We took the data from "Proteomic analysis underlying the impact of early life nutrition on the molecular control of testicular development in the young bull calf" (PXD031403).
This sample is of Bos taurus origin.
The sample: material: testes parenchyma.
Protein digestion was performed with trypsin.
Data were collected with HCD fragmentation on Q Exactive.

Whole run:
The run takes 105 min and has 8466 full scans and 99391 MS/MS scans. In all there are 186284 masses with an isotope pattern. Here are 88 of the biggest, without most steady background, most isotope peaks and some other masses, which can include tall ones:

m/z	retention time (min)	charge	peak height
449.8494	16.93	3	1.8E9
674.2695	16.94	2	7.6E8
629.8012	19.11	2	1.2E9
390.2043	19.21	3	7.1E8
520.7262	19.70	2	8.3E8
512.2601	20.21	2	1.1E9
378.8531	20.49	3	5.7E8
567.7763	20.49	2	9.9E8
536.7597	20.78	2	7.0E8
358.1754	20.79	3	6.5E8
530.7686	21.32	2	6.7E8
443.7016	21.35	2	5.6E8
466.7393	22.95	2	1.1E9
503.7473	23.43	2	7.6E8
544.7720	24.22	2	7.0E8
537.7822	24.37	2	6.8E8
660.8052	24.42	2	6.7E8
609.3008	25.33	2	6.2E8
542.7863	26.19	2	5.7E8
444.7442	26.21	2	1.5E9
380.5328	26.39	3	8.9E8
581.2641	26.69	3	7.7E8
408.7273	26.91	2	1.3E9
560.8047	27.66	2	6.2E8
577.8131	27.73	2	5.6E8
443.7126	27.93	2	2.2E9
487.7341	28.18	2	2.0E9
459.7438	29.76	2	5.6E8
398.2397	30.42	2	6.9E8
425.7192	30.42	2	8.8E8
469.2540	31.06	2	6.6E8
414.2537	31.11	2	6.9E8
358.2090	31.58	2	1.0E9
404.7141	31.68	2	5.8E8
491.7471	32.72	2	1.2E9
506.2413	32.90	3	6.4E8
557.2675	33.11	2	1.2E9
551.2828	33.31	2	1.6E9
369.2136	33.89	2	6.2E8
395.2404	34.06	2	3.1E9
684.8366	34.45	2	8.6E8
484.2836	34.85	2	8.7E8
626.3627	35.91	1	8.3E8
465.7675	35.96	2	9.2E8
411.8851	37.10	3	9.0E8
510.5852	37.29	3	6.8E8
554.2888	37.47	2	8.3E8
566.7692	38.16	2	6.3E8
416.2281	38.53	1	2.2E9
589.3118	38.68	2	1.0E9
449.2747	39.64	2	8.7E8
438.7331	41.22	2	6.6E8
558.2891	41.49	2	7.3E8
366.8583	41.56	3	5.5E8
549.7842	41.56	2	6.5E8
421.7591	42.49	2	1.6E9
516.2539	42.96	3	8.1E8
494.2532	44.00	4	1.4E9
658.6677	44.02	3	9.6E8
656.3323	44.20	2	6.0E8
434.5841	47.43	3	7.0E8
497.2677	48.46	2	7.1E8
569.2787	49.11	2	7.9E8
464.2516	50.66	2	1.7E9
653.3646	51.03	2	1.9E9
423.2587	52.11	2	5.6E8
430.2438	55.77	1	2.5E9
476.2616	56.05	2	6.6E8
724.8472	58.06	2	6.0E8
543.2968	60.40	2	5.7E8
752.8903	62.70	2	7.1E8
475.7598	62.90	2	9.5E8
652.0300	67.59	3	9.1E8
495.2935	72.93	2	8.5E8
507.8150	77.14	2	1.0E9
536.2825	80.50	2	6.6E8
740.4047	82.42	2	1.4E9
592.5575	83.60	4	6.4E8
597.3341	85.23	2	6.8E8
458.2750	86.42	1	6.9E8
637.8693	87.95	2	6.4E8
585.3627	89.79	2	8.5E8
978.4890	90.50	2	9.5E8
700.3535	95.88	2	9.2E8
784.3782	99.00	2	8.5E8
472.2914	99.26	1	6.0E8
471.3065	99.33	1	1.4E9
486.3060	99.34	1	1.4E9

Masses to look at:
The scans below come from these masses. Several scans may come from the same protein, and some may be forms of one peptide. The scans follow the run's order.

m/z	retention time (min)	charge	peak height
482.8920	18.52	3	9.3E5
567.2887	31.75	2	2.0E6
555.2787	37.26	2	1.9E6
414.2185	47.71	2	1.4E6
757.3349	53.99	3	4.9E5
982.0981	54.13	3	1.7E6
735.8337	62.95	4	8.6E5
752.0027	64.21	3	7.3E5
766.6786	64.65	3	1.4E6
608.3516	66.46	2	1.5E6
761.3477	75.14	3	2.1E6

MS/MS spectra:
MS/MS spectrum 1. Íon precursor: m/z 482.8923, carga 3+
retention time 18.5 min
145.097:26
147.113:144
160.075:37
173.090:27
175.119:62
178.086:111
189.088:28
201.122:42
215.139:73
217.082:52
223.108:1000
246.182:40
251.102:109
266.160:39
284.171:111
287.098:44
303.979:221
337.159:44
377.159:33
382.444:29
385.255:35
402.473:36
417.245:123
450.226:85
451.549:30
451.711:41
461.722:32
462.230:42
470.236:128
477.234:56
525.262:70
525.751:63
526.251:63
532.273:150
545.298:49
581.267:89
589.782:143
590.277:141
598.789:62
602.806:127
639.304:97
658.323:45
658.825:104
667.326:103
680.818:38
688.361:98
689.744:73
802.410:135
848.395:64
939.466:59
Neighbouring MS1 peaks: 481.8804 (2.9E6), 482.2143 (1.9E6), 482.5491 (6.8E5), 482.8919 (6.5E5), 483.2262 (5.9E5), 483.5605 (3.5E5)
Candidate peptides:
  SYEQHNGVDGNVK, 99%
From: Metastasis associated 1 (MTA1, A0AAA9T4K1)
Annotated peaks: 147.11 = y1; 246.18 = y2; 417.25 = y4; 532.27 = y5; 688.36 = y7; 802.41 = y8; 939.47 = y9; 470.24 = y9^2; 598.79 = y11^2; 251.10 = b2; 461.72 = y9-NH3^2; 525.26 = y10-H2O^2; 525.75 = y10-NH3^2; 589.78 = y11-H2O^2; 590.28 = y11-NH3^2; 223.11 = a2; 287.10 = int(DGN); 526.25 = y10-NH3^2 13C

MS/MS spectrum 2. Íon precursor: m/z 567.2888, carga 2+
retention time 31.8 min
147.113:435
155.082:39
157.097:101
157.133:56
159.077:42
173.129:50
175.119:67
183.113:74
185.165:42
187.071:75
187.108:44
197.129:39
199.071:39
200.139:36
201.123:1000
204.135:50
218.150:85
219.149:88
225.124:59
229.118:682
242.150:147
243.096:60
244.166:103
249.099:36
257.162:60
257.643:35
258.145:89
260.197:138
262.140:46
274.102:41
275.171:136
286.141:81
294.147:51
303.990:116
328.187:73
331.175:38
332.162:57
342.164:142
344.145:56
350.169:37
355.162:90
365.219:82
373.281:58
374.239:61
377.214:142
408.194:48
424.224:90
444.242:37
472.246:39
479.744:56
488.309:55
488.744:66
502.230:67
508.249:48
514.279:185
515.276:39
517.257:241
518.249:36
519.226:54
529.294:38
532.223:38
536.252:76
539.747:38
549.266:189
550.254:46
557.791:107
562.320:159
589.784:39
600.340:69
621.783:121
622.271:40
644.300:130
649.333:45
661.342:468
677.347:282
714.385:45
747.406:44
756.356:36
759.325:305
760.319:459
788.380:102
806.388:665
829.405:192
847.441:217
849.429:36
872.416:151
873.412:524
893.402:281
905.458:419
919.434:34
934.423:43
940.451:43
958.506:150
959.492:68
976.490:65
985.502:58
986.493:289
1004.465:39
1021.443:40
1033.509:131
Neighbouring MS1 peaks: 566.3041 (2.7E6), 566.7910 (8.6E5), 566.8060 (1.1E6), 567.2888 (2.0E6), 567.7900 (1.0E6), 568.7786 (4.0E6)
Candidate peptides:
  DLVEDSTVQK, 99%
From: La ribonucleoprotein 4 (LARP4, F1MHD9)
Annotated peaks: 147.11 = y1; 275.17 = y2; 374.24 = y3; 562.32 = y5; 677.35 = y6; 806.39 = y7; 905.46 = y8; 229.12 = b2; 328.19 = b3; 257.16 = y2-H2O; 258.15 = y2-NH3; 788.38 = y7-H2O; 201.12 = a2; 344.15 = int(VED)

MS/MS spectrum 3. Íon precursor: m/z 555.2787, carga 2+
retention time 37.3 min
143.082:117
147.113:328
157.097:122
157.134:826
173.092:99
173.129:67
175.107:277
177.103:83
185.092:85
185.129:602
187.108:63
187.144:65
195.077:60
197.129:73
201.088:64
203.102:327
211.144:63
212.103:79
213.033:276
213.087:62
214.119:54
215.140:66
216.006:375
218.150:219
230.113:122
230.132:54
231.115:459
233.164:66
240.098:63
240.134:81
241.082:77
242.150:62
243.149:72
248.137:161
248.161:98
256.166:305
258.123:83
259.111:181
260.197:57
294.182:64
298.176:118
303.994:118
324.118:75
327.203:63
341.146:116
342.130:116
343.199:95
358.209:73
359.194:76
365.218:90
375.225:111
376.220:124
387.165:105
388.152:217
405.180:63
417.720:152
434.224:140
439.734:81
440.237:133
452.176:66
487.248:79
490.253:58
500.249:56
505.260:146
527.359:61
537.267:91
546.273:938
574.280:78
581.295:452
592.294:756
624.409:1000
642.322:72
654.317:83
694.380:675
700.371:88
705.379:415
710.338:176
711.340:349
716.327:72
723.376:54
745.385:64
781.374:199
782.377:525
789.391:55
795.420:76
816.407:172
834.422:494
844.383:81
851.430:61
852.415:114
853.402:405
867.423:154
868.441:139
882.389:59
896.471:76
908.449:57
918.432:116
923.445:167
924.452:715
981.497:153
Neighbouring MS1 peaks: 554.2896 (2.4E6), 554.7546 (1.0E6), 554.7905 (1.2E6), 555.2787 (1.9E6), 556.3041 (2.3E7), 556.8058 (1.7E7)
Candidate peptides:
  QFELSEQTK, 99%
From: Deoxyribonuclease TATDN1 (TATDN1, Q148G4)
Annotated peaks: 147.11 = y1; 248.16 = y2; 376.22 = y3; 505.26 = y4; 592.29 = y5; 705.38 = y6; 834.42 = y7; 981.50 = y8; 405.18 = b3; 358.21 = y3-H2O; 359.19 = y3-NH3; 487.25 = y4-H2O; 574.28 = y5-H2O; 816.41 = y7-H2O; 258.12 = b2-H2O; 259.11 = b2-NH3; 387.17 = b3-H2O; 388.15 = b3-NH3; 500.25 = b4-H2O; 716.33 = b6-H2O; 844.38 = b7-H2O; 248.14 = a2; 546.27 = precursor-H2O^2
Further peaks fit a co-eluting peptide: ALAAAGYDVEK (2+, m/z 554.29): 185.13 = b2; 256.17 = b3; 327.20 = b4; 375.23 = y3; 490.25 = y4; 710.34 = y6; 781.37 = y7; 852.42 = y8; 923.45 = y9

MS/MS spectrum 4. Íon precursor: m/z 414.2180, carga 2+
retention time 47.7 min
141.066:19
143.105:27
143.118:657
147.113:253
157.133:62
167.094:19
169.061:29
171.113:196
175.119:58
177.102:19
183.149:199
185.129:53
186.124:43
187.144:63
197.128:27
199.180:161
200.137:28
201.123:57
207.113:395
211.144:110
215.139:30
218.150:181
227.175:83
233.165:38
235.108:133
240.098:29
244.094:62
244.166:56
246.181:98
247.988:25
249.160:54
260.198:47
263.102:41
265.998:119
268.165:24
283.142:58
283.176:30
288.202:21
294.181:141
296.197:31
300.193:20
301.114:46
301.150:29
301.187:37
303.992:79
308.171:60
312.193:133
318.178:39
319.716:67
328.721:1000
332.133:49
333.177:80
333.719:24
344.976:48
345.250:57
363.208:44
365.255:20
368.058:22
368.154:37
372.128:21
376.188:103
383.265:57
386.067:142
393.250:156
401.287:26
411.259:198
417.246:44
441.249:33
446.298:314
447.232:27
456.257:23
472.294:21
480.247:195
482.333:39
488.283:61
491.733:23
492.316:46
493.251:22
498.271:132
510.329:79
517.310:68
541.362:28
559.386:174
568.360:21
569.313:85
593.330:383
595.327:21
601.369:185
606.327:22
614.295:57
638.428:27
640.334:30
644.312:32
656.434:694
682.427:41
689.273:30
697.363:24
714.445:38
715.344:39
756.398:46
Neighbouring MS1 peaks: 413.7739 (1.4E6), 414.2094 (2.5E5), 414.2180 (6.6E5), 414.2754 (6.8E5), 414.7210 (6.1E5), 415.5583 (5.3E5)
Candidate peptides:
  AYIFDAK, 99%
From: Rabenosyn, RAB effector (RBSN, A0A3Q1M1E0)
Annotated peaks: 147.11 = y1; 218.15 = y2; 333.18 = y3; 480.25 = y4; 593.33 = y5; 756.40 = y6; 235.11 = b2; 200.14 = y2-H2O; 201.12 = y2-NH3; 207.11 = a2
Further peaks fit a co-eluting peptide: EGAAGFFK (2+, m/z 413.71): 294.18 = y2; 441.25 = y3; 498.27 = y4; 569.31 = y5; 697.36 = y7

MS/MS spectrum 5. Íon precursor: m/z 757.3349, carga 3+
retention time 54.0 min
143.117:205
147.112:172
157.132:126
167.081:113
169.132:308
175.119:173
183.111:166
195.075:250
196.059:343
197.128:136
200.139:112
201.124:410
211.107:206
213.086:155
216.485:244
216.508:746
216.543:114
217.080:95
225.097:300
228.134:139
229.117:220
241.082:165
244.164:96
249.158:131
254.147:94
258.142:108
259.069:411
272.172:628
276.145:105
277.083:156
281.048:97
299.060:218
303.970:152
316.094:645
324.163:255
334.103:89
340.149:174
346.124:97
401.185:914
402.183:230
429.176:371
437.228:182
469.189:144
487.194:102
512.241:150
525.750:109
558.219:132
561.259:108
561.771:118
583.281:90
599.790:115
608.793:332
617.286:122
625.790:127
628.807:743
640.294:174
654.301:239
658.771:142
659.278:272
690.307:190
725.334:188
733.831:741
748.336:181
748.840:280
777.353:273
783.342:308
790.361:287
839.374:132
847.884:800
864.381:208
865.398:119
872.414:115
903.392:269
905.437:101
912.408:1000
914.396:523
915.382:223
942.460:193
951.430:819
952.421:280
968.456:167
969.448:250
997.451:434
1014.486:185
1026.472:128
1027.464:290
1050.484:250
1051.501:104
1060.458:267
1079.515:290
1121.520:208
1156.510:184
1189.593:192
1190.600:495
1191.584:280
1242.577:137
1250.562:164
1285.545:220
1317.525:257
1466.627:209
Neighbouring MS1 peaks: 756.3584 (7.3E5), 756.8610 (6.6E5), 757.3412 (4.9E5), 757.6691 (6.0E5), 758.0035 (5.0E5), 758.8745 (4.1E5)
Candidate peptides:
  EM(ox)GIEDISEEAVSSHQSYSR, 99%
From: a variant or close relative of CD34 molecule (CD34, A0A3Q1LL53)
Annotated peaks: 175.12 = y1; 512.24 = y4; 640.29 = y5; 777.35 = y6; 864.38 = y7; 951.43 = y8; 1050.48 = y9; 525.75 = y9^2; 1121.52 = y10; 561.26 = y10^2; 1250.56 = y11; 625.79 = y11^2; 690.31 = y12^2; 1466.63 = y13; 733.83 = y13^2; 790.36 = y14^2; 847.88 = y15^2; 912.41 = y16^2; 997.45 = y18^2; 277.08 = b2; 334.10 = b3; 617.29 = y11-NH3^2; 839.37 = y15-NH3^2; 903.39 = y16-H2O^2; 213.09 = b2-CH4SO; 259.07 = b2-H2O; 316.09 = b3-H2O; 429.18 = b4-H2O; 558.22 = b5-H2O; 914.40 = b17-H2O^2; 258.14 = int(AVS); 346.12 = int(SEE)

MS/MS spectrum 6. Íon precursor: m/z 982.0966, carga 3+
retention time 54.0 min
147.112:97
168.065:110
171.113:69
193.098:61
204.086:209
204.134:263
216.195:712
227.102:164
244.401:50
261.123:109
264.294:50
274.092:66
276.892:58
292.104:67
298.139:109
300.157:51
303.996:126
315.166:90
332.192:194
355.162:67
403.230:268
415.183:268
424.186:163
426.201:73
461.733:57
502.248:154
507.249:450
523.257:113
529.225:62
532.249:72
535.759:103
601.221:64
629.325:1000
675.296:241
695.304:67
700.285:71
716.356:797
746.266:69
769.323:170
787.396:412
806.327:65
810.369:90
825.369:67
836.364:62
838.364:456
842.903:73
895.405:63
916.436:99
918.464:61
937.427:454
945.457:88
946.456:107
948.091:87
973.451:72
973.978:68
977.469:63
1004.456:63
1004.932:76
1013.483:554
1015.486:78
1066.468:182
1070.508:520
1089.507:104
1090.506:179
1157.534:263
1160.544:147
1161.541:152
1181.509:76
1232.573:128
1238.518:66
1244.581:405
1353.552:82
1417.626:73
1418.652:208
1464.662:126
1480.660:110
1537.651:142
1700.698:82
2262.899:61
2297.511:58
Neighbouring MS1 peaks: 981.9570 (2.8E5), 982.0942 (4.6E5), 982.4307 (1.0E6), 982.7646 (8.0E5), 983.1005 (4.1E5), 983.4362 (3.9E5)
Candidate peptides:
  LGEDPYYVEN(deam)GGGQGYSSGPEASPEAQGK, 98%
From: CD34 molecule (CD34, A0A3Q1LL53)
Annotated peaks: 147.11 = y1; 204.13 = y2; 332.19 = y3; 403.23 = y4; 629.33 = y6; 315.17 = y6^2; 716.36 = y7; 787.40 = y8; 916.44 = y9; 1013.48 = y10; 507.25 = y10^2; 1070.51 = y11; 535.76 = y11^2; 1157.53 = y12; 1244.58 = y13; 1464.66 = y15; 825.37 = y17^2; 171.11 = b2; 300.16 = b3; 415.18 = b4; 675.30 = b6; 838.36 = b7; 937.43 = b8; 1066.47 = b9; 1181.51 = b10; 1238.52 = b11; 1537.65 = b15; 1700.70 = b16; 810.37 = a7; 227.10 = int(PE); 261.12 = int(PY); 298.14 = int(PEA); 355.16 = int(GPEA); 424.19 = int(PYY); 426.20 = int(YYV); 523.26 = int(PYYV)

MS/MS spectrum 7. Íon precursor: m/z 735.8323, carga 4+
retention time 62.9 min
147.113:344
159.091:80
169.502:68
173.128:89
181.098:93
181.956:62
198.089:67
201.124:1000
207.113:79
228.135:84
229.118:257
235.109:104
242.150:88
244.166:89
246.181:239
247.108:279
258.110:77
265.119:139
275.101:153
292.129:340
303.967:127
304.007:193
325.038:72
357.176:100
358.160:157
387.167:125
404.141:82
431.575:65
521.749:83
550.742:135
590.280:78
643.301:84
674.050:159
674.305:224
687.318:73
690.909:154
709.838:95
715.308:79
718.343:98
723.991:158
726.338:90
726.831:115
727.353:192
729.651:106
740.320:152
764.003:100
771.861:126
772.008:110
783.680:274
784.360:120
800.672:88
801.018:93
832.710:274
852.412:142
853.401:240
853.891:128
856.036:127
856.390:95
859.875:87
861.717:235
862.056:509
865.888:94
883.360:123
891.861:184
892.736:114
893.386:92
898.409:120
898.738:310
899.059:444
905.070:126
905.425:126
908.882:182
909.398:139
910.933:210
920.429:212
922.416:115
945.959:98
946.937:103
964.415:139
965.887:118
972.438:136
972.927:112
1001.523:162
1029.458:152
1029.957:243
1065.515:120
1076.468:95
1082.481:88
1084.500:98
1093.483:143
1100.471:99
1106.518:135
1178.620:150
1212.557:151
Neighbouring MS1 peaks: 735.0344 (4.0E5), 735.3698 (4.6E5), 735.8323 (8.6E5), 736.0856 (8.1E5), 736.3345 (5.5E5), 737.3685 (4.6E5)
Candidate peptides:
  DLQSFYQLQSHYEEEHSGEDRDVK at M+1, 98%
From: Rabenosyn, RAB effector (RBSN, A0A3Q1M1E0)
Annotated peaks: 147.11 = y1; 246.18 = y2; 905.43 = y8; 521.75 = y9^2; 715.31 = y12^2; 908.88 = y15^2; 972.93 = y16^2; 1029.46 = y17^2; 1093.48 = y18^2; 783.68 = y19^3; 832.71 = y20^3; 861.72 = y21^3; 229.12 = b2; 357.18 = b3; 964.42 = y16-NH3^2; 1084.50 = y18-H2O^2; 1106.52 = b9-NH3; 201.12 = a2; 862.06 = y21^3 13C; 1029.96 = y17^2 13C

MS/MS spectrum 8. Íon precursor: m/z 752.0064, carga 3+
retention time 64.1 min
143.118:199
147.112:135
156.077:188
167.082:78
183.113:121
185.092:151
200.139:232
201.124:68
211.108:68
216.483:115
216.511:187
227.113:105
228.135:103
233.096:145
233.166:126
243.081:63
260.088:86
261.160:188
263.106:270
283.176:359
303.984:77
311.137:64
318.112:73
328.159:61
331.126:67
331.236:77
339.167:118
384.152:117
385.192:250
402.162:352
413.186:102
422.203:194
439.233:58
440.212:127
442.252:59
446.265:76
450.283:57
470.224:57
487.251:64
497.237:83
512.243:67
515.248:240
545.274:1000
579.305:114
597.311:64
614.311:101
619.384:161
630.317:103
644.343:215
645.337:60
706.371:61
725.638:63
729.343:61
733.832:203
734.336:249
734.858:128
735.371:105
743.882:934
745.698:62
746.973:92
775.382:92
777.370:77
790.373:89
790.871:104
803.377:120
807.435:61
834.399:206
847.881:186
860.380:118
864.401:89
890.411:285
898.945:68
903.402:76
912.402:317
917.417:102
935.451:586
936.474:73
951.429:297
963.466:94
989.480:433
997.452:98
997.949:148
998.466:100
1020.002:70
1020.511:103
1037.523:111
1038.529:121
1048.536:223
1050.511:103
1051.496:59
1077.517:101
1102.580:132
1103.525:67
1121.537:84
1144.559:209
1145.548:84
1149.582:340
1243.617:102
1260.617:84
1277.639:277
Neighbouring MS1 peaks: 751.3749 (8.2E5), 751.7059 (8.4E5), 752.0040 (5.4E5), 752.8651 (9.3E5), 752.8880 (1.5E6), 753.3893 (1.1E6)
Relative to scan 5, the neutral mass is about 15.99 Da lighter. Recurring here: that scan's y7, y8, y10, y13^2, y14^2, y15^2, y16^2 and y18^2. Moved by the same mass: scan 5's b3 to 318.11.
Candidate peptides:
  EMGIEDISEEAVSSHQSYSR, 90%
From: a variant or close relative of CD34 molecule (CD34, A0A3Q1LL53)
Annotated peaks: 512.24 = y4; 777.37 = y6; 864.40 = y7; 951.43 = y8; 1050.51 = y9; 1121.54 = y10; 733.83 = y13^2; 790.37 = y14^2; 847.88 = y15^2; 912.40 = y16^2; 997.45 = y18^2; 318.11 = b3; 1103.53 = y10-H2O; 903.40 = y16-H2O^2; 243.08 = b2-H2O; 413.19 = b4-H2O; 233.10 = a2; 734.34 = y13^2 13C; 790.87 = y14^2 13C; 997.95 = y18^2 13C
Further peaks fit a co-eluting peptide: QVQTLTC(cam)EVDALK (2+, m/z 752.89): 147.11 = y1; 228.14 = b2; 331.24 = y3; 446.27 = y4; 834.40 = y7; 935.45 = y8; 1048.54 = y9; 1149.58 = y10; 1277.64 = y11

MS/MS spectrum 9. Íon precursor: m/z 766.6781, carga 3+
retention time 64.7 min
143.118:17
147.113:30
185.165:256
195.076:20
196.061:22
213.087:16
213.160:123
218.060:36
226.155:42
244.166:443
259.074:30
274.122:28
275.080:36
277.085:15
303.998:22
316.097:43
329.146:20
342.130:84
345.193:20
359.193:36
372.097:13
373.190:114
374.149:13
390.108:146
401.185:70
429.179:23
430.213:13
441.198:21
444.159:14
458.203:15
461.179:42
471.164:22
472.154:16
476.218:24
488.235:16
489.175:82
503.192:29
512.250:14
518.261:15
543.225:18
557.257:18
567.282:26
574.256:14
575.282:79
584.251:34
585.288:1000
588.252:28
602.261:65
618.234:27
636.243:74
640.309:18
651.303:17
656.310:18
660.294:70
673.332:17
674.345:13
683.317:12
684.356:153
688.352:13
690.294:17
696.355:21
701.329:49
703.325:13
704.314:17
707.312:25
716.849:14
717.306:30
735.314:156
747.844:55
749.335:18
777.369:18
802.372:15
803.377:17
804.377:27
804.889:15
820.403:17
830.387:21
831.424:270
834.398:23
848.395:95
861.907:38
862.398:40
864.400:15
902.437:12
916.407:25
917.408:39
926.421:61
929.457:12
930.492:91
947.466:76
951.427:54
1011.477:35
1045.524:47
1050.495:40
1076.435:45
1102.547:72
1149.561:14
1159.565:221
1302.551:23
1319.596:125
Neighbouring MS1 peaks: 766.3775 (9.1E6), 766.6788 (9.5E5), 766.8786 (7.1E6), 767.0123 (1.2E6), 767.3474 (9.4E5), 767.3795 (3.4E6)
Candidate peptides:
  EM(ox)GIEDISEEVVSSHQSYSR, 90%
From: CD34 molecule (CD34, A0A3Q1LL53)
Annotated peaks: 512.25 = y4; 640.31 = y5; 777.37 = y6; 864.40 = y7; 951.43 = y8; 476.22 = y8^2; 1050.50 = y9; 1149.56 = y10; 575.28 = y10^2; 747.84 = y13^2; 804.38 = y14^2; 861.91 = y15^2; 926.42 = y16^2; 1011.48 = y18^2; 277.09 = b2; 917.41 = y16-H2O^2; 213.09 = b2-CH4SO; 259.07 = b2-H2O; 316.10 = b3-H2O; 429.18 = b4-H2O
Further peaks fit a co-eluting peptide: VLC(cam)GGDVFVPEDPK (2+, m/z 766.38): 147.11 = y1; 213.16 = b2; 244.17 = y2; 359.19 = y3; 373.19 = b3; 430.21 = b4; 488.24 = y4; 585.29 = y5; 602.26 = b6; 684.36 = y6; 701.33 = b7; 831.42 = y7; 848.40 = b8; 930.49 = y8; 947.47 = b9; 1045.52 = y9; 1102.55 = y10; 1159.57 = y11; 1319.60 = y12

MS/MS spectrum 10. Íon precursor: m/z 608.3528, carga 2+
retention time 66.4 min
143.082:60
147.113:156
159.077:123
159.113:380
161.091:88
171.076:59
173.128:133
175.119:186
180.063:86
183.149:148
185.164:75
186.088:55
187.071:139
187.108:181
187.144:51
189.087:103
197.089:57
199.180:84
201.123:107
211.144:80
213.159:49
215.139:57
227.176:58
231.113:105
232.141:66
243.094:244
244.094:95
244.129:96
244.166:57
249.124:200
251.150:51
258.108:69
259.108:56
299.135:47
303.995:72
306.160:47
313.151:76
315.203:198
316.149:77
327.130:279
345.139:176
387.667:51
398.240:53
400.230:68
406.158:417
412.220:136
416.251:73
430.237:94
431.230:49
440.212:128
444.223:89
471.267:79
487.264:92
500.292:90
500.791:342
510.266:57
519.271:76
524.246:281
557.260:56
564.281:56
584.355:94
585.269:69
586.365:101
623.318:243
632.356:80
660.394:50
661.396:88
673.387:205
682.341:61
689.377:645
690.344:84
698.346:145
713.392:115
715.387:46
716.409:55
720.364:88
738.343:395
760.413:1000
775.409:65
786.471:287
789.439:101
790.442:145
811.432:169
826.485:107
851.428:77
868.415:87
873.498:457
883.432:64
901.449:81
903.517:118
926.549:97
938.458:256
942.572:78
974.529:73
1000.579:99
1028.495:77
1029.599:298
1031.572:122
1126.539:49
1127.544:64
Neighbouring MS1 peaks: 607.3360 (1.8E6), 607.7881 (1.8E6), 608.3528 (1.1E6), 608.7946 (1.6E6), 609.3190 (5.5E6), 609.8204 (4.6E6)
Candidate peptides:
  SVSGVLSGLTPAK, 99%
From: Metastasis associated 1 (MTA1, A0AAA9T4K1)
Annotated peaks: 147.11 = y1; 315.20 = y3; 416.25 = y4; 586.37 = y6; 673.39 = y7; 786.47 = y8; 942.57 = y10; 1029.60 = y11; 187.11 = b2; 430.24 = b5; 201.12 = y2-NH3; 398.24 = y4-H2O; 313.15 = b4-H2O; 412.22 = b5-H2O; 159.11 = a2

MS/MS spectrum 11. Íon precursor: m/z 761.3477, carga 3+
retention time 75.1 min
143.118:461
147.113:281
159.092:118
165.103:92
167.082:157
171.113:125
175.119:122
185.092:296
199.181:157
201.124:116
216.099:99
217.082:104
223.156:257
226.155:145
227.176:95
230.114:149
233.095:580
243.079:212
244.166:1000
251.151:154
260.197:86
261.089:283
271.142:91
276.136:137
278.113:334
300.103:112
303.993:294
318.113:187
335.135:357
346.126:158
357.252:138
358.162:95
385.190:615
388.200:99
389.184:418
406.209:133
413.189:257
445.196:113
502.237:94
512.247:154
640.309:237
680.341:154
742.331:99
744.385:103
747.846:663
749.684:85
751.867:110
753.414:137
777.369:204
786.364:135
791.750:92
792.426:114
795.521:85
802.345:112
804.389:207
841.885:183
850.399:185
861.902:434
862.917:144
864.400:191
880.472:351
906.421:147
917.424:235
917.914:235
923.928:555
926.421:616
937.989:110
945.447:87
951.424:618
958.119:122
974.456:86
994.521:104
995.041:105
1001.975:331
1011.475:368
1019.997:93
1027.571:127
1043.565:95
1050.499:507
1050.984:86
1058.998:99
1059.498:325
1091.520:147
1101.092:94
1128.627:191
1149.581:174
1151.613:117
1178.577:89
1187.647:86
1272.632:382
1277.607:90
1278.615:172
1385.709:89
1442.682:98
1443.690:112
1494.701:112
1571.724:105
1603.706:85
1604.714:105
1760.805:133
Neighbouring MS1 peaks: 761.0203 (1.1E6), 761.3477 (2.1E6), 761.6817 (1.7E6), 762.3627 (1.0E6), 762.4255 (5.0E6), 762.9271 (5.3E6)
Relative to scan 9, this peptide measures about 15.99 Da lighter. Recurring here: scan 9's y8, y9, y10, y13^2, y14^2, y15^2, y16^2 and y18^2. Moved by the same mass: that scan's b2 to 261.09.
Candidate peptides:
  EMGIEDISEEVVSSHQSYSR, 99%
From: CD34 molecule (CD34, A0A3Q1LL53)
Annotated peaks: 175.12 = y1; 512.25 = y4; 640.31 = y5; 777.37 = y6; 389.18 = y6^2; 864.40 = y7; 951.42 = y8; 1050.50 = y9; 1149.58 = y10; 1278.62 = y11; 1494.70 = y13; 747.85 = y13^2; 804.39 = y14^2; 861.90 = y15^2; 926.42 = y16^2; 1011.48 = y18^2; 261.09 = b2; 318.11 = b3; 917.42 = y16-H2O^2; 917.91 = y16-NH3^2; 974.46 = y17-NH3^2; 243.08 = b2-H2O; 300.10 = b3-H2O; 413.19 = b4-H2O; 233.10 = a2; 346.13 = int(SEE); 358.16 = int(IED); 445.20 = int(EDIS)

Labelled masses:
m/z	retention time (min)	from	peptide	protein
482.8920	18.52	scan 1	SYEQHNGVDGNVK	MTA1
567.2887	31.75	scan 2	DLVEDSTVQK	LARP4
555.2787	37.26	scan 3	QFELSEQTK	TATDN1
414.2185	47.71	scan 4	AYIFDAK	RBSN
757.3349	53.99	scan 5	EM(ox)GIEDISEEAVSSHQSYSR	a variant or close relative of CD34
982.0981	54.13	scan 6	LGEDPYYVEN(deam)GGGQGYSSGPEASPEAQGK	CD34
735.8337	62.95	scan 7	DLQSFYQLQSHYEEEHSGEDRDVK at M+1	RBSN
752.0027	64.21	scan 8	EMGIEDISEEAVSSHQSYSR	a variant or close relative of CD34
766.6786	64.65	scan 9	EM(ox)GIEDISEEVVSSHQSYSR	CD34
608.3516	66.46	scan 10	SVSGVLSGLTPAK	MTA1
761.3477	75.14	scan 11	EMGIEDISEEVVSSHQSYSR	CD34

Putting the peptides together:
- Scans 1 and 10: 2 peptides of Metastasis associated 1 (MTA1, A0AAA9T4K1). These scans cover residues 555-567 and 584-596 of its 719 residues.
- Scans 4 and 7: 2 peptides of Rabenosyn, RAB effector (RBSN, A0A3Q1M1E0). These scans cover residues 22-45 and 701-707 of its 737 residues.
- Scans 5, 6, 8, 9 and 11: 3 peptides of CD34 molecule (CD34, A0A3Q1LL53) or of its close relatives.